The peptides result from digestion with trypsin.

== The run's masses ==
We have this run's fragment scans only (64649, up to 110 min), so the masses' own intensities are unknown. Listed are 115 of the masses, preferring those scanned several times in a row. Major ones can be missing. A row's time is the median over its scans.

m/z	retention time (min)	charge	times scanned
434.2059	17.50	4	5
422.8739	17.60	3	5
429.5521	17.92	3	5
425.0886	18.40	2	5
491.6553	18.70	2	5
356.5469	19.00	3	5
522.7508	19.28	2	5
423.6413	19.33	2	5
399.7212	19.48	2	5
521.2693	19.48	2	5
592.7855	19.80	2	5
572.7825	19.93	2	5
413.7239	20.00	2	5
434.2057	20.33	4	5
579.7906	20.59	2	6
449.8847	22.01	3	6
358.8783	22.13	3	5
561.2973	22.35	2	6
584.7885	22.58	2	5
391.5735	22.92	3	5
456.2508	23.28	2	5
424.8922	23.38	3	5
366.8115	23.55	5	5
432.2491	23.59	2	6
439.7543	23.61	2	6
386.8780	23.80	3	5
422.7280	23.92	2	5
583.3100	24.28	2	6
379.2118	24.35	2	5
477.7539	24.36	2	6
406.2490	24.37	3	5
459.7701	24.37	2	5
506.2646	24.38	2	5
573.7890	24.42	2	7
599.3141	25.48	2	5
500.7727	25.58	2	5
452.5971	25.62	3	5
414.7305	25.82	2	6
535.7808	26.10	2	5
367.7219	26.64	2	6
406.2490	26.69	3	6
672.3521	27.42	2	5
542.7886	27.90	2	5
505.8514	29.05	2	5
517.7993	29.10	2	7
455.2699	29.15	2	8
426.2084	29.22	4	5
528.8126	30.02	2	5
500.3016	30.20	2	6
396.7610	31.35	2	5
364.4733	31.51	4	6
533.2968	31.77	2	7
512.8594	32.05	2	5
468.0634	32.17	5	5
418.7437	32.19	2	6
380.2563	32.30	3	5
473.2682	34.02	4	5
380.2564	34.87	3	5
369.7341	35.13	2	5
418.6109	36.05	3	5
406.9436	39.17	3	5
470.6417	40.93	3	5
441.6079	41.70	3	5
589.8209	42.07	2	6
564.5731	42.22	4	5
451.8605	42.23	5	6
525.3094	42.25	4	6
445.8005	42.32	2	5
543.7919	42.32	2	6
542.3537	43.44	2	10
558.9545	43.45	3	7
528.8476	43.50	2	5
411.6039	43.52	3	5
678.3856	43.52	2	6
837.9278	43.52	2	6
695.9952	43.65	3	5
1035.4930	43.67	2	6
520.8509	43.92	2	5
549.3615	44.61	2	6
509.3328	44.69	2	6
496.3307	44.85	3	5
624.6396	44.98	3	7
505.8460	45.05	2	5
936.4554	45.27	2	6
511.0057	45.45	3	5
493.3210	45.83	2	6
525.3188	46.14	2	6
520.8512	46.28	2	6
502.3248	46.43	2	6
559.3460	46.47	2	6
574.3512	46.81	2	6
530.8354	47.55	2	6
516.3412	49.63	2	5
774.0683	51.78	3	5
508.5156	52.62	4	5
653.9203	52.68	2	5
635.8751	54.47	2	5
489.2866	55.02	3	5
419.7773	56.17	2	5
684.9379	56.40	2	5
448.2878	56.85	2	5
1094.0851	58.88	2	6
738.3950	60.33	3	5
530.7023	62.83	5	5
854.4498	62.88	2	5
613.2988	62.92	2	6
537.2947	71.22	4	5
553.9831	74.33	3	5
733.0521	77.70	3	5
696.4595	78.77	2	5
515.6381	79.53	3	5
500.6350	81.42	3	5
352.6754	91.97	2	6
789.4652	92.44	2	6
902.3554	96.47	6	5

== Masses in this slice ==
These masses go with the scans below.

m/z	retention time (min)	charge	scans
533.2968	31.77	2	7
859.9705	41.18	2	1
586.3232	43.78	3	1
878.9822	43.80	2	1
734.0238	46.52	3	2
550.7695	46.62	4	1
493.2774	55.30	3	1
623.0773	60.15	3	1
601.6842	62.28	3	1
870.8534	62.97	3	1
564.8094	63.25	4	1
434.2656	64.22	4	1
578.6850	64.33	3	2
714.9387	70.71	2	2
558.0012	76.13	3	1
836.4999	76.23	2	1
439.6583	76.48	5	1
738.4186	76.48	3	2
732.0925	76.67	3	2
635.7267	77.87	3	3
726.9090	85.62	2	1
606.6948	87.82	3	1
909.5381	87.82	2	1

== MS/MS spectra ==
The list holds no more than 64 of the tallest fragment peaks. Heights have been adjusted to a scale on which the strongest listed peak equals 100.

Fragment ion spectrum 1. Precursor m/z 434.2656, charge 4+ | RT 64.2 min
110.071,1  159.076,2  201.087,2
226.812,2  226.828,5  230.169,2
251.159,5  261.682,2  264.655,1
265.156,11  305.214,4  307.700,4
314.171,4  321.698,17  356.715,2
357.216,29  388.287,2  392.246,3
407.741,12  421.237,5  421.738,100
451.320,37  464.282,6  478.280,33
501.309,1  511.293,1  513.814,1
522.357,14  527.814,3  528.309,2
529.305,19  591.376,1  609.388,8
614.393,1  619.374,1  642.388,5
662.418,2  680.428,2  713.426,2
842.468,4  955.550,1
Fragment assignments:
imm. H 110.071
int. AS 159.076
int. AE 201.087
y2^2 261.682
b2^2 265.156
intact tag 305.214
int. LAE 314.171
b3^2 321.698
b4^2 357.216
b1 392.246
b5^2 421.738
y1 451.320
b6^2 478.280
a2 501.309
b2-H2O 511.293
y2 522.357
b7^2 527.814
b2 529.305
y3-H2O 591.376
y3 609.388
a3 614.393
b3 642.388
y4-H2O 662.418
y4 680.428
b4 713.426
b5 842.468
b6 955.550
Call: [+304.2071]-SHLAELVASAK[+304.2071]
How sure: 99%

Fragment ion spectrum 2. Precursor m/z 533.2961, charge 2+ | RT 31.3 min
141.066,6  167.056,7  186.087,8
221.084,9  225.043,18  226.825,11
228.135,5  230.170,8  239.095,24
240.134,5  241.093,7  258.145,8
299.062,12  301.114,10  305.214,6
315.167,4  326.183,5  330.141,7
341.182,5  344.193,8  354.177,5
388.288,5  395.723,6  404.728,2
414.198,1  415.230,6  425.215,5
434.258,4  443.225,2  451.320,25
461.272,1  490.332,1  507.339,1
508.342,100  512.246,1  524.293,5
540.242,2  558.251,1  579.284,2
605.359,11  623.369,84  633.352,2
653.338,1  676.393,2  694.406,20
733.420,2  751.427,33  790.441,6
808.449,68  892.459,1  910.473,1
Fragment assignments:
int. GGA 186.087
int. GIG 228.135
b3-H2O 240.134
b3 258.145
int. GGAD 301.114
intact tag 305.214
b4 315.167
b5-H2O 354.177
y6-H2O^2 395.723
y6^2 404.728
a6 415.230
b6-H2O 425.215
b6 443.225
y1 451.320
y7^2 461.272
y2-H2O 490.332
y2 508.342
prec-H2O^2 524.293
b7-H2O 540.242
b7 558.251
y3-H2O 605.359
y3 623.369
y4-H2O 676.393
y4 694.406
y5-H2O 733.420
y5 751.427
y6-H2O 790.441
y6 808.449
Call: SGIGGADGK[+304.2071]
How sure: 99%

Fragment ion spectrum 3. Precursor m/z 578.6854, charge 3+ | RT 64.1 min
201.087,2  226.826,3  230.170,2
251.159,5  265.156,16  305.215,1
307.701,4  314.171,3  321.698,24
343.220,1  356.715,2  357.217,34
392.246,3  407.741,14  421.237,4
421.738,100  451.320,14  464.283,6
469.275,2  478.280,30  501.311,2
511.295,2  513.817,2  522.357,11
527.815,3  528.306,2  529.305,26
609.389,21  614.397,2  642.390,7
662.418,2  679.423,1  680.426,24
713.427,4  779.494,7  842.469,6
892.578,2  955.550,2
The same neutral mass as scan 1, at another charge and at about the same time. Recurring here: that scan's b5^2, b6, b6^2, b7^2, y1, y2, y3 and y4.
Fragment assignments:
int. AE 201.087
b2^2 265.156
intact tag 305.215
int. LAE 314.171
b3^2 321.698
b4^2 357.217
b1 392.246
b5^2 421.738
y1 451.320
b6-H2O^2 469.275
b6^2 478.280
a2 501.311
b2-H2O 511.295
y2 522.357
b7^2 527.815
b2 529.305
y3 609.389
a3 614.397
b3 642.390
y4-H2O 662.418
y4 680.426
b4 713.427
y5 779.494
b5 842.469
y6 892.578
b6 955.550
Call: [+304.2071]-SHLAELVASAK[+304.2071]
How sure: 99%

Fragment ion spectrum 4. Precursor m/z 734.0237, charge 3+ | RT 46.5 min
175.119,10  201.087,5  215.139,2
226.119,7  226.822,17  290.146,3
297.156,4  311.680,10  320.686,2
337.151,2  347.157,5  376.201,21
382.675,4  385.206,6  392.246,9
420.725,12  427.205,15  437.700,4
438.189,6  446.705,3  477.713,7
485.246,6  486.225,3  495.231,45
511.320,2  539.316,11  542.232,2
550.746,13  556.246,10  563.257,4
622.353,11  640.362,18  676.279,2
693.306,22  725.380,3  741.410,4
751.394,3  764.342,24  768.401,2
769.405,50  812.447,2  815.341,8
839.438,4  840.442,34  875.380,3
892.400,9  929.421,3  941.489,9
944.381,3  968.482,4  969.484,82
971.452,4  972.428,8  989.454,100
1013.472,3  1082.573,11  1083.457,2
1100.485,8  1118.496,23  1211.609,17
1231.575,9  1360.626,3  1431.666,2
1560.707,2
Fragment assignments:
y1 175.119
int. EA 201.087
int. PQ 226.119
y2 290.146
int. PQA 297.156
y5^2 347.157
y6^2 382.675
b1 392.246
y3 427.205
y7-H2O^2 437.700
y7-NH3^2 438.189
y7^2 446.705
y8-H2O^2 486.225
y8^2 495.231
a2 511.320
b2 539.316
y9-H2O^2 550.746
y4 556.246
int. PQAHE 563.257
b3-H2O 622.353
b3 640.362
y5-NH3 676.279
y5 693.306
a4 741.410
b4-H2O 751.394
y6 764.342
b4 769.405
a5 812.447
b5 840.442
y7-NH3 875.380
y7 892.400
a6 941.489
b6 969.484
y8-H2O 971.452
y8-NH3 972.428
y8 989.454
b15^2 1013.472
b7 1082.573
y9-H2O 1100.485
y9 1118.496
b8 1211.609
y10 1231.575
y11 1360.626
y12 1431.666
y13 1560.707
Call: [+304.2071]-SFTEAEIEPQAHEHDR
How sure: 99%

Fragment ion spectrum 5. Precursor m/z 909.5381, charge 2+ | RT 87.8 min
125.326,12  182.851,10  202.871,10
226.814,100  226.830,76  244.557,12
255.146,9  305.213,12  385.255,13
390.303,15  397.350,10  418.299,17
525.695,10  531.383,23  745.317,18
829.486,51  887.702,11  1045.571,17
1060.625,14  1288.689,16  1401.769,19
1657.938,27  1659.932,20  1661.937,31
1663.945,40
Fragment assignments:
y2-NH3 255.146
intact tag 305.213
y3 385.255
a1 390.303
b1 418.299
b2 531.383
y7 829.486
y9 1045.571
b7 1060.625
Call: [+304.2071]-LLIETDAPYLLPR
How sure: 99%

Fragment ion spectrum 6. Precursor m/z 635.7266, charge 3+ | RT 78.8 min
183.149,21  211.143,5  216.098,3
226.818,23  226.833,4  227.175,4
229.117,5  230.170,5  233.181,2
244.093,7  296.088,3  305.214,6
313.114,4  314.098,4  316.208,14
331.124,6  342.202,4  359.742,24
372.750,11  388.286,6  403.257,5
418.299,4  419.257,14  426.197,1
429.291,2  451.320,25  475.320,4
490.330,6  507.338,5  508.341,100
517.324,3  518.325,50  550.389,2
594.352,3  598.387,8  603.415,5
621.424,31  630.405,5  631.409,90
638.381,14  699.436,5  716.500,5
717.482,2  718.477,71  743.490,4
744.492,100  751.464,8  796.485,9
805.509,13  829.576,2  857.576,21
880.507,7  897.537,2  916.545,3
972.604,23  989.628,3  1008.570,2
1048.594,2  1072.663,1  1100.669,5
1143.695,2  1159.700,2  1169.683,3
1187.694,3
Fragment assignments:
int. PI-CO 183.149
int. PI 211.143
int. QS 216.098
int. LL 227.175
int. ID 229.117
int. DQ 244.093
intact tag 305.214
int. DQS-H2O 313.114
int. DQS 331.124
int. LID 342.202
y4^2 359.742
y5^2 403.257
b1 419.257
y1 451.320
a2 490.330
y2 508.341
b2 518.325
a3 603.415
y3 621.424
b3 631.409
a4 716.500
y4 718.477
b4 744.492
y5 805.509
a5 829.576
b5 857.576
y6-NH3 916.545
b6 972.604
y7 1048.594
a7 1072.663
b7 1100.669
a8 1159.700
b8-H2O 1169.683
b8 1187.694
Call: [+304.2071]-NVLLIDQSPIGK[+304.2071]
How sure: 99%
Another precursor seems to contribute: [+304.2071]-LGYLEQTPTFK[+304.2071] (3+), giving b2 475.320, y2 598.387, b3 638.381, y3 699.436, b4 751.464, y4 796.485, b5 880.507, y5 897.537, b6 1008.570

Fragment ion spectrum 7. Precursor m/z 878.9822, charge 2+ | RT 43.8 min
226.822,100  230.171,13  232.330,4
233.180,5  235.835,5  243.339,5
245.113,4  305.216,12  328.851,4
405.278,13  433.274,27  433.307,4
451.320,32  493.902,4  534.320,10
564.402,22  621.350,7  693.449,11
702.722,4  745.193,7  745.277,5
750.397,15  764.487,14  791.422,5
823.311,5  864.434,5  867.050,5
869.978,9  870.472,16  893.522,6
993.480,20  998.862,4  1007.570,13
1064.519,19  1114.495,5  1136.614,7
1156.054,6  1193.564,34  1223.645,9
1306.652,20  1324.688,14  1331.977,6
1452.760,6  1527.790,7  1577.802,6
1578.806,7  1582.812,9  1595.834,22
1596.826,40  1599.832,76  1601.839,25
Fragment assignments:
intact tag 305.216
a1 405.278
b1 433.274
y1-H2O 433.307
y1 451.320
b2 534.320
y2 564.402
b3 621.350
y3 693.449
b4 750.397
y4 764.487
b5 864.434
prec-H2O^2 869.978
prec-NH3^2 870.472
y5 893.522
b6 993.480
y6 1007.570
b7 1064.519
y7 1136.614
b8 1193.564
y8 1223.645
b9 1306.652
y9 1324.688
Call: [+304.2071]-QTSQ[+0.9840]NEAELK[+304.2071]
How sure: 98%

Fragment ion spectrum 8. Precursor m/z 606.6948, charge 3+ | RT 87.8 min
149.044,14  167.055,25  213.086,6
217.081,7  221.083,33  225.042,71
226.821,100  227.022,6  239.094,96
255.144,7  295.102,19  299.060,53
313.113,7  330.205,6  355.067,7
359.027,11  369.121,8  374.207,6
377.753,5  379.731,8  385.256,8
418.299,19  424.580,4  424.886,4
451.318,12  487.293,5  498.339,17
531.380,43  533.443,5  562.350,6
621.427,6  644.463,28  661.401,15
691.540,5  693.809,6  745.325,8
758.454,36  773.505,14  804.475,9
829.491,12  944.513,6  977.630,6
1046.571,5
Same neutral mass as scan 5, at another charge and at about the same time. Shared peaks include that scan's b1, b2, y3 and y7.
Fragment assignments:
y2-NH3 255.144
int. PYL 374.207
y6^2 379.731
y3 385.256
b1 418.299
int. PYLL 487.293
y4 498.339
b2 531.380
b3 644.463
y5 661.401
y6 758.454
b4 773.505
y7 829.491
y8 944.513
Call: [+304.2071]-LLIETDAPYLLPR
How sure: 99%

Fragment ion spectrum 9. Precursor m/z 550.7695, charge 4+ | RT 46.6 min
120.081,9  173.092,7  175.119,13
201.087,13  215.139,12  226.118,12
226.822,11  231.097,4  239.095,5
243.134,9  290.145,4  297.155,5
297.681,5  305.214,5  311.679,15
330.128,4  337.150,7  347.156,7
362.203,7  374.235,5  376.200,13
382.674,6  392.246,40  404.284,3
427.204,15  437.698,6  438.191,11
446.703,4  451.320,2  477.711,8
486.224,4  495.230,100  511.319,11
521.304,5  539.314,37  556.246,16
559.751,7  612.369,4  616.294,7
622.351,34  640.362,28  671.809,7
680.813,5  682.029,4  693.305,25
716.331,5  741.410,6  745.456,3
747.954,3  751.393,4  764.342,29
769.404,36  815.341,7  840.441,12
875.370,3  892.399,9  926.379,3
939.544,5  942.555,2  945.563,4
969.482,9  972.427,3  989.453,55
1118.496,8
The same neutral mass as scan 4, at another charge and at about the same time. Recurring here: that scan's y5^2, y6, y6^2, y7, y7^2, y8, y8^2 and y9.
Fragment assignments:
imm. F 120.081
int. EA-CO 173.092
y1 175.119
int. EA 201.087
int. EI-CO 215.139
int. PQ 226.118
int. TE 231.097
int. EI 243.134
y2 290.145
int. PQA 297.155
intact tag 305.214
int. EAE 330.128
y5^2 347.156
y6^2 382.674
b1 392.246
y3 427.204
y7-H2O^2 437.698
y7-NH3^2 438.191
y7^2 446.703
y8-H2O^2 486.224
y8^2 495.230
a2 511.319
b2-H2O 521.304
b2 539.314
y4 556.246
y9^2 559.751
a3 612.369
y10^2 616.294
b3-H2O 622.351
b3 640.362
y11-H2O^2 671.809
y11^2 680.813
y5 693.305
y12^2 716.331
a4 741.410
b4-H2O 751.393
y6 764.342
b4 769.404
b5 840.441
y7-NH3 875.370
y7 892.399
b6 969.482
y8-NH3 972.427
y8 989.453
y9 1118.496
Call: [+304.2071]-SFTEAEIEPQAHEHDR
How sure: 99%

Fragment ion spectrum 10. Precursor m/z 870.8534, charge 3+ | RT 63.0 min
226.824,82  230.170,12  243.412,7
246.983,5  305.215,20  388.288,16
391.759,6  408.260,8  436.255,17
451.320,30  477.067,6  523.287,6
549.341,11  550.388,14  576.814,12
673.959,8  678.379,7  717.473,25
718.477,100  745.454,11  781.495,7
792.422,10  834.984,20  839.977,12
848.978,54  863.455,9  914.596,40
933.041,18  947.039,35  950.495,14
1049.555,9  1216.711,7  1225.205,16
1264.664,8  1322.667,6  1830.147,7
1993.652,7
Fragment assignments:
intact tag 305.215
a1 408.260
b1 436.255
y1 451.320
b2 549.341
y2 550.388
y7^2 673.959
b3 678.379
y8^2 717.473
y4 718.477
int. QSK[+304.2071]P 745.454
y9^2 781.495
b4 792.422
b10-H2O^2 839.977
b10^2 848.978
b5 863.455
y6 914.596
b12^2 947.039
b6 950.495
b7 1049.555
b9 1264.664
Call: [+304.2071]-MIENASVQSK[+304.2071]PVPAVK[+304.2071]
How sure: 99%

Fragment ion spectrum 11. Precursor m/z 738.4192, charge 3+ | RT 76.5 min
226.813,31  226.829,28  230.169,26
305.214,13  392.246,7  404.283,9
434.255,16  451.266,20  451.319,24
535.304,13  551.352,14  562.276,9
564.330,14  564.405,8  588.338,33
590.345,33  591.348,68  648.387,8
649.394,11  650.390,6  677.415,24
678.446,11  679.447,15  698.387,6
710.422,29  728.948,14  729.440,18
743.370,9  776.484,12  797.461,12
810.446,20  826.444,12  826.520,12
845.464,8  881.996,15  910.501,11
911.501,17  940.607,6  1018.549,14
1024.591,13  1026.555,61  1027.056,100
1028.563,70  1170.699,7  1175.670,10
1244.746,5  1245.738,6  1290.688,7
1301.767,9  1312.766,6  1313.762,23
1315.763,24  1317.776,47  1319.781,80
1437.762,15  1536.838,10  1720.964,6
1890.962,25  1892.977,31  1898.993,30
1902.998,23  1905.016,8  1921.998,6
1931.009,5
Fragment assignments:
intact tag 305.214
b1 392.246
y3 451.266
b3 564.330
y6^2 588.338
b4 677.415
y5 743.370
b5 776.484
b10^2 881.996
y12^2 911.501
y6 1175.670
y7 1290.688
y8 1437.762
y9 1536.838
y11 1720.964
Call: [+304.2071]-STALVFDK[+304.2071]YELYR
How sure: 99%
Another precursor seems to contribute: [+304.2071]-VFM[+15.9949]QPASEGTGIIAGGAMR (3+), giving b2 551.352, y6 562.276, b3 698.387, b4 826.444, y9 845.464

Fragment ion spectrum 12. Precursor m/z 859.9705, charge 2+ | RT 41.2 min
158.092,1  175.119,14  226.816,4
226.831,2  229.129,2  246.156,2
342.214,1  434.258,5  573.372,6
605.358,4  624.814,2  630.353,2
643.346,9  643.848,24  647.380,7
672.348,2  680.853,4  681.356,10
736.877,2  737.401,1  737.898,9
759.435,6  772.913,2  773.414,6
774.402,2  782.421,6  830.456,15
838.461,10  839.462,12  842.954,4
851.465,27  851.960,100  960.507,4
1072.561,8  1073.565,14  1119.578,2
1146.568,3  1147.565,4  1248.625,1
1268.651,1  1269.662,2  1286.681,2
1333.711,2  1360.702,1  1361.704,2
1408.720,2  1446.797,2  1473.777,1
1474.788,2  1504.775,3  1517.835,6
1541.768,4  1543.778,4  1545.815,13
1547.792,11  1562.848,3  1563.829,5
Fragment assignments:
y1-NH3 158.092
y1 175.119
y2-NH3 229.129
y2 246.156
y3-NH3 342.214
b1 434.258
y5 573.372
b3-NH3 630.353
y12^2 643.346
b3 647.380
b10-NH3^2 672.348
b10^2 680.853
b11^2 737.401
y7 759.435
b12^2 772.913
prec-NH3^2 851.465
b6 960.507
y10 1072.561
b8 1146.568
b8 13C 1147.565
y12-NH3 1268.651
y12-NH3 13C 1269.662
b10 1360.702
b11 1473.777
b11 13C 1474.788
Call: [+304.2071]-EGRPSEGETLIAR
How sure: 99%

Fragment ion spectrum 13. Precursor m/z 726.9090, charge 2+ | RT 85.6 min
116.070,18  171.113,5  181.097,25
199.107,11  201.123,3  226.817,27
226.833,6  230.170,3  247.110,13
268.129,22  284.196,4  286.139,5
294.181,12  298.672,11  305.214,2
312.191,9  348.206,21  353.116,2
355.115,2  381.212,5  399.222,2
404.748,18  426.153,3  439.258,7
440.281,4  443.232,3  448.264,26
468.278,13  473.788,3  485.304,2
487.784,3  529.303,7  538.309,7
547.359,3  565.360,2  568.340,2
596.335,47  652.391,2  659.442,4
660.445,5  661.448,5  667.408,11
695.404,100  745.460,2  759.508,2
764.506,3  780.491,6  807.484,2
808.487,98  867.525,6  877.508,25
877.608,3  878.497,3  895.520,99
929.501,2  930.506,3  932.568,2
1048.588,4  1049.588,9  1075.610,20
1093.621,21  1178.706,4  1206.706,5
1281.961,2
Fragment assignments:
y1 116.070
int. PT-CO 171.113
int. PT-H2O 181.097
int. PT 199.107
int. LS 201.123
y2 247.110
int. SPT-H2O 268.129
int. SPT 286.139
int. PTL-H2O 294.181
intact tag 305.214
int. PTL 312.191
int. LSPT 399.222
a1 440.281
y4-H2O 443.232
b1 468.278
a2 568.340
b2 596.335
a3 667.408
b3 695.404
a4 780.491
b4 808.487
a5 867.525
b5-H2O 877.508
b5-NH3 878.497
b5 895.520
b7-H2O 1075.610
b7 1093.621
a8 1178.706
b8 1206.706
Call: [+304.2071]-YQVLSPTLMP
How sure: 99%

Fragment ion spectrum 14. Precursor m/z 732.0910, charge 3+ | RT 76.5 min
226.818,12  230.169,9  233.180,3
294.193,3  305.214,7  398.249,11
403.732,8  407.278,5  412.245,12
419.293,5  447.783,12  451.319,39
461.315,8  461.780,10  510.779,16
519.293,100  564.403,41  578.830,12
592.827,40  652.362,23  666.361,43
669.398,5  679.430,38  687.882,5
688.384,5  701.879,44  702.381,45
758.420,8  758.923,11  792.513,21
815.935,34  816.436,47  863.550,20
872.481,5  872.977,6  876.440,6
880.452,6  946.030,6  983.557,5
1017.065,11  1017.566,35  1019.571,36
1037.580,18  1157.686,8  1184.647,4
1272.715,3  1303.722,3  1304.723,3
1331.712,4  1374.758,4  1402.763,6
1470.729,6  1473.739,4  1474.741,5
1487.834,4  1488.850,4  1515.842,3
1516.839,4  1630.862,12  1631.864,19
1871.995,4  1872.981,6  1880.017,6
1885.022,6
Fragment assignments:
intact tag 305.214
b4-NH3^2 403.732
b4^2 412.245
y1 451.319
b1 461.315
b5^2 461.780
b6-NH3^2 510.779
b6^2 519.293
y2 564.403
b7^2 592.827
b8^2 666.361
b3-NH3 669.398
y3 679.430
b9^2 701.879
b9^2 13C 702.381
b10^2 758.420
b10^2 13C 758.923
y4 792.513
b11^2 815.935
b11^2 13C 816.436
y5 863.550
b12^2 872.481
b12^2 13C 872.977
b6-H2O 1019.571
b6 1037.580
y7 1157.686
b7 1184.647
y8 1272.715
a8 1303.722
a8 13C 1304.723
b8 1331.712
a9 1374.758
b9 1402.763
a10 1487.834
b10 1515.842
b10 13C 1516.839
b11 1630.862
b11 13C 1631.864
Call: [+304.2071]-RPQHVDFFALDLK[+304.2071]
How sure: 99%

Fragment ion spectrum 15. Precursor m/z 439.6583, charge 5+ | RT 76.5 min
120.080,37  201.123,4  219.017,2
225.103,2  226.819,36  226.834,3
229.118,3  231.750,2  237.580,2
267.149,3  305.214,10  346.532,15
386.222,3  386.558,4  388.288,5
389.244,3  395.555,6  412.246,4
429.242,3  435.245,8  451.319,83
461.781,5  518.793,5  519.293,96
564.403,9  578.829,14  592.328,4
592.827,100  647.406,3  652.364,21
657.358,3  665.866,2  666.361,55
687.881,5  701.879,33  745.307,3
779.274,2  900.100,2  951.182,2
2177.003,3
The same neutral mass as scan 14, at another charge and at about the same time. Recurring here: scan 14's b4^2, b5^2, b6^2, b7^2, b8^2, b9^2, y1 and y2.
Fragment assignments:
imm. F 120.080
int. LD-CO 201.123
int. LD 229.118
intact tag 305.214
b6^3 346.532
b7^3 395.555
b4^2 412.246
y1 451.319
b5^2 461.781
b6^2 519.293
y2 564.403
b7^2 592.827
b8-H2O^2 657.358
b8^2 666.361
b9^2 701.879
Call: [+304.2071]-RPQHVDFFALDLK[+304.2071]
How sure: 99%

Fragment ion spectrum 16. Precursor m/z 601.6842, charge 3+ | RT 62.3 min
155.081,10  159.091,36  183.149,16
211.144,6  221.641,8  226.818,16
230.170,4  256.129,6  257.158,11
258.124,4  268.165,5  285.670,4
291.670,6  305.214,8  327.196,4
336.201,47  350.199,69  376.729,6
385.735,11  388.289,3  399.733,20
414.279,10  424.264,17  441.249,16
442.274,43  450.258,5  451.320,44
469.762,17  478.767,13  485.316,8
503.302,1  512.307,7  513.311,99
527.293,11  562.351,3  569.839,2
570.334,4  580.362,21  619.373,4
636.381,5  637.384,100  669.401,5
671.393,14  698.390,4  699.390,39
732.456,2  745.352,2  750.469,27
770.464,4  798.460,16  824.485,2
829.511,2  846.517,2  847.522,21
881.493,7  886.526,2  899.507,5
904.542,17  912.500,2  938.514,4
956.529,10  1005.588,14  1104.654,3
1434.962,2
Fragment assignments:
int. GP 155.081
imm. W 159.091
int. PL-CO 183.149
int. PL 211.144
b1^2 221.641
int. TGP 256.129
b2^2 257.158
int. AW 258.124
int. GPL 268.165
intact tag 305.214
b3^2 350.199
b4^2 399.733
a1 414.279
y5^2 424.264
b5-H2O^2 441.249
b1 442.274
b5^2 450.258
y1 451.320
b6-H2O^2 469.762
b6^2 478.767
a2 485.316
y7^2 503.302
b2 513.311
b7^2 527.293
y2-H2O 562.351
y2 580.362
y3-H2O 619.373
y3 637.384
a3 671.393
b3 699.390
y4-H2O 732.456
y4 750.469
a4 770.464
b4 798.460
y5-H2O 829.511
y5 847.522
b5-H2O 881.493
y6-H2O 886.526
b5 899.507
y6 904.542
b6-H2O 938.514
b6 956.529
y7 1005.588
y8 1104.654
Call: [+304.2071]-HAWVTGPLGEK[+304.2071]
How sure: 99%

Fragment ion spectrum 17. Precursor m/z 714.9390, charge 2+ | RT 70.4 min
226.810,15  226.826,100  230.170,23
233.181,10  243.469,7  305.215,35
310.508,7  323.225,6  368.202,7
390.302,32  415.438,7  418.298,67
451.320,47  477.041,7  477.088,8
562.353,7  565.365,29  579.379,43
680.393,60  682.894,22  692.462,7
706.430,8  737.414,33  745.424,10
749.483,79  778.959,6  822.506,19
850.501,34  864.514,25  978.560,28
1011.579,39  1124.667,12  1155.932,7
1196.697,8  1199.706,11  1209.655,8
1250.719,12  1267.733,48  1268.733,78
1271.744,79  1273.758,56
Fragment assignments:
intact tag 305.215
a1 390.302
b1 418.298
y1 451.320
y2-NH3 562.353
b2 565.365
y2 579.379
b3 680.393
y3 692.462
prec-NH3^2 706.430
b4 737.414
y4 749.483
a5 822.506
b5 850.501
y5 864.514
b6 978.560
y6 1011.579
Call: [+304.2071]-IFN[+0.9840]GIQK[+304.2071]
How sure: 99%

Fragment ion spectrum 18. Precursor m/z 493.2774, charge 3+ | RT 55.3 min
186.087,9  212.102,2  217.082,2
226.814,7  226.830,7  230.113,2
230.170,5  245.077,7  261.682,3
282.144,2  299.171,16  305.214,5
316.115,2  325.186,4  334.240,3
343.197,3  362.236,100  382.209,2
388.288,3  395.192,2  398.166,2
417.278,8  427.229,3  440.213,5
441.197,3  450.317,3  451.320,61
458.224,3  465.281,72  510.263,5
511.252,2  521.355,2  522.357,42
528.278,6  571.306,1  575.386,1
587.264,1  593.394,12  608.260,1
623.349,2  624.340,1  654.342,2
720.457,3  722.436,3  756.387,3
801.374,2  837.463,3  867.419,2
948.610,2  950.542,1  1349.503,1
Fragment assignments:
b2 186.087
y2^2 261.682
b3-NH3 282.144
b3 299.171
intact tag 305.214
int. DEA 316.115
int. IQT-H2O 325.186
int. IQT 343.197
b4 427.229
y1 451.320
int. QTLD 458.224
b5-H2O 510.263
b5-NH3 511.252
y2 522.357
b5 528.278
y3-H2O 575.386
y3 593.394
b6-H2O 623.349
b6-NH3 624.340
y4 722.436
b7 756.387
y5 837.463
b8-H2O 867.419
y6 950.542
Call: NAIQTLDEAAK[+304.2071]
How sure: 99%

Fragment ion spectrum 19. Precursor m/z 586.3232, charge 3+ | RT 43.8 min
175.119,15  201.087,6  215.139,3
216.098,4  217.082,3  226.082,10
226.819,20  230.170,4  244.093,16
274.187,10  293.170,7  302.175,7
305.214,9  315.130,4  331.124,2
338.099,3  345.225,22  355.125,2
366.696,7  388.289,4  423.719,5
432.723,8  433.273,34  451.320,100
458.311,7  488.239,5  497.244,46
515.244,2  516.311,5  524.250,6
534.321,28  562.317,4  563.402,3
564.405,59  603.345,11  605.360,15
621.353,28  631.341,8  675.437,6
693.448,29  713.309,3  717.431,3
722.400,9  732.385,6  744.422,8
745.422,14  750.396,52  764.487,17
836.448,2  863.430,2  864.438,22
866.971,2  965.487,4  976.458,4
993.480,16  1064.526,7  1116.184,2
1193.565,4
Same neutral mass as scan 7, at another charge and at about the same time. The peaks in common include scan 7's b5, b6, b7, b8, y1, y2, y3 and y4.
Fragment assignments:
int. EA 201.087
int. Q[+0.9840]N-CO 216.098
int. SQ[+0.9840] 217.082
int. Q[+0.9840]N 244.093
intact tag 305.214
int. NEA 315.130
int. SQ[+0.9840]N 331.124
b1 433.273
y1 451.320
b2-H2O 516.311
b2 534.321
y2 564.405
b3-H2O 603.345
b3 621.353
y3-H2O 675.437
y3 693.448
a4 722.400
b4-H2O 732.385
b4 750.396
y4 764.487
a5 836.448
b5 864.438
a6 965.487
b6-NH3 976.458
b6 993.480
b7 1064.526
b8 1193.565
Call: [+304.2071]-QTSQ[+0.9840]NEAELK[+304.2071]
How sure: 98%

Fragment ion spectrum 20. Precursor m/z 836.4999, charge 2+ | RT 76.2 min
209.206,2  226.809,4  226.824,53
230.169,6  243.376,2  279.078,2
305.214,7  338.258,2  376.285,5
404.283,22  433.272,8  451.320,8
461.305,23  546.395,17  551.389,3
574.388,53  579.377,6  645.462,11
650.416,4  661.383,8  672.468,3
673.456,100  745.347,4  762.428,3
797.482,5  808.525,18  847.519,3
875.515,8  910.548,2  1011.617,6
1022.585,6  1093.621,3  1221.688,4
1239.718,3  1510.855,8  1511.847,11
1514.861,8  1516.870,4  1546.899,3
Fragment assignments:
intact tag 305.214
b1 433.272
y1 451.320
y2 579.377
y3 650.416
b3 661.383
b4 762.428
y4 797.482
a5 847.519
b5 875.515
y6 1011.617
b6 1022.585
b7 1093.621
b8 1221.688
y8 1239.718
Call: [+304.2071]-QLDTLFAQK[+304.2071]
How sure: 99%

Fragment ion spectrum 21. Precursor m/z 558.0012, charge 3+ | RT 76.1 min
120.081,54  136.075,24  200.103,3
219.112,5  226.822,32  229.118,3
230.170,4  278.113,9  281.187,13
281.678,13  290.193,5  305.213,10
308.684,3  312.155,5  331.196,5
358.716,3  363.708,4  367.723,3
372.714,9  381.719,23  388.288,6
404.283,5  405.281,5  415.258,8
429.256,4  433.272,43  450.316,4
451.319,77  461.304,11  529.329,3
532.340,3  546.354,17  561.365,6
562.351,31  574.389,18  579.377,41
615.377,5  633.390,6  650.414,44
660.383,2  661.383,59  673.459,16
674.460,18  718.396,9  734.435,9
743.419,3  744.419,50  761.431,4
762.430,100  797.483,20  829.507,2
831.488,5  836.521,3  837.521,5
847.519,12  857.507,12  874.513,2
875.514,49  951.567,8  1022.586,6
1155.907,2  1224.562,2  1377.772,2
Same neutral mass as scan 20, in a different charge state and at about the same time. The peaks in common include scan 20's b3, b4, b5, b6, y1, y2, y3 and y4.
Fragment assignments:
imm. F 120.081
int. AQ 200.103
int. FA 219.112
int. LD 229.118
y2-NH3^2 281.678
y2^2 290.193
intact tag 305.213
a1 405.281
b1 433.272
y1 451.319
b2-NH3 529.329
b2 546.354
y2-H2O 561.365
y2-NH3 562.351
y2 579.377
a3 633.390
y3 650.414
b3 661.383
a4 734.435
b4-H2O 744.419
b4 762.430
y4 797.483
a5 847.519
b5-H2O 857.507
b5 875.514
b6 1022.586
Call: [+304.2071]-QLDTLFAQK[+304.2071]
How sure: 99%

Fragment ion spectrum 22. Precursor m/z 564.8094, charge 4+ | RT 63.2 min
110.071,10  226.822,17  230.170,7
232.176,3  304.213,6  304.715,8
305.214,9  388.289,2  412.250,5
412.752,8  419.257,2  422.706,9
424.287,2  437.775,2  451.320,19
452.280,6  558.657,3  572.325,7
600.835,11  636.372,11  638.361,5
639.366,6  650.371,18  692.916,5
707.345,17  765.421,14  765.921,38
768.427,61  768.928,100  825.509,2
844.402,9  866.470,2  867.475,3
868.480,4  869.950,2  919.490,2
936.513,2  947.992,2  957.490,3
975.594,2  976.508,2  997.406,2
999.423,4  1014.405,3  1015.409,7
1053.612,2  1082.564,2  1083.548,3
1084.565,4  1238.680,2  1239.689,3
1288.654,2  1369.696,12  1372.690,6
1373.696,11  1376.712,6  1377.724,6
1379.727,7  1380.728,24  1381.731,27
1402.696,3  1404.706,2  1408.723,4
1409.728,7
Fragment assignments:
imm. H 110.071
intact tag 305.214
b2 419.257
y6^2 422.706
b6^2 437.775
b9^2 572.325
b10^2 600.835
b11^2 650.371
y5 707.345
y6 844.402
y15^2 869.950
y16^2 919.490
y17^2 947.992
y7 957.490
Call: [+304.2071]-GGVSLRPGDGVIHSW[+31.9898]LNR
How sure: 80%
Runners-up: something unlisted 20%

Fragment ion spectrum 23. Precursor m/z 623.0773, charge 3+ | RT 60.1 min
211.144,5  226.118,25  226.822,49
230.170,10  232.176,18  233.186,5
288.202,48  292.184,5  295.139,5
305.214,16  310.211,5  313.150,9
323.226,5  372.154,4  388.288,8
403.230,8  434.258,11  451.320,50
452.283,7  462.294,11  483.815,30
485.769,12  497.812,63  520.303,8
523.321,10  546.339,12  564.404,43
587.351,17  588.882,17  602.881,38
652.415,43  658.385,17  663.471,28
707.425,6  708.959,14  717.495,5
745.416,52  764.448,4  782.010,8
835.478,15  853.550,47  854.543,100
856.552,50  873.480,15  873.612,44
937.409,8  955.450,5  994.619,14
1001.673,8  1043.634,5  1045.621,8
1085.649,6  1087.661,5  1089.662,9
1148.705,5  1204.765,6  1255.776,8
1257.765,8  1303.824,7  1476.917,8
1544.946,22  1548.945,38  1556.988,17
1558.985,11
Fragment assignments:
int. GAP 226.118
intact tag 305.214
int. PIV 310.211
b1 434.258
y1 451.320
b3^2 462.294
b4^2 497.812
b5^2 546.339
y2 564.404
b6^2 602.881
b7^2 652.415
y3 663.471
b8^2 708.959
y8^2 717.495
y5 873.612
b4 994.619
y7 1001.673
b6 1204.765
b7 1303.824
Call: [+304.2071]-EK[+304.2071]GAPIVIK[+304.2071]
How sure: 99%

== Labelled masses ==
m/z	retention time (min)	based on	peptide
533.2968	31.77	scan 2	SGIGGADGK[+304.2071]
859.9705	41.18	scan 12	[+304.2071]-EGRPSEGETLIAR
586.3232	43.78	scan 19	[+304.2071]-QTSQ[+0.9840]NEAELK[+304.2071]
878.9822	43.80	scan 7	[+304.2071]-QTSQ[+0.9840]NEAELK[+304.2071]
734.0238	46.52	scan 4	[+304.2071]-SFTEAEIEPQAHEHDR
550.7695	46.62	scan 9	[+304.2071]-SFTEAEIEPQAHEHDR
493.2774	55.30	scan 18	NAIQTLDEAAK[+304.2071]
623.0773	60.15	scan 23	[+304.2071]-EK[+304.2071]GAPIVIK[+304.2071]
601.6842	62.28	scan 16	[+304.2071]-HAWVTGPLGEK[+304.2071]
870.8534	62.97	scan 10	[+304.2071]-MIENASVQSK[+304.2071]PVPAVK[+304.2071]
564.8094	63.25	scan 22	[+304.2071]-GGVSLRPGDGVIHSW[+31.9898]LNR (uncertain)
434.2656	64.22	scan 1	[+304.2071]-SHLAELVASAK[+304.2071]
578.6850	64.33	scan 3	[+304.2071]-SHLAELVASAK[+304.2071]
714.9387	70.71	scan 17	[+304.2071]-IFN[+0.9840]GIQK[+304.2071]
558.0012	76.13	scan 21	[+304.2071]-QLDTLFAQK[+304.2071]
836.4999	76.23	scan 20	[+304.2071]-QLDTLFAQK[+304.2071]
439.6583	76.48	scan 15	[+304.2071]-RPQHVDFFALDLK[+304.2071]
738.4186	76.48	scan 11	[+304.2071]-STALVFDK[+304.2071]YELYR
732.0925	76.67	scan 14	[+304.2071]-RPQHVDFFALDLK[+304.2071]
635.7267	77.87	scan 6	[+304.2071]-NVLLIDQSPIGK[+304.2071]
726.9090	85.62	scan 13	[+304.2071]-YQVLSPTLMP
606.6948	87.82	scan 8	[+304.2071]-LLIETDAPYLLPR
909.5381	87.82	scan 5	[+304.2071]-LLIETDAPYLLPR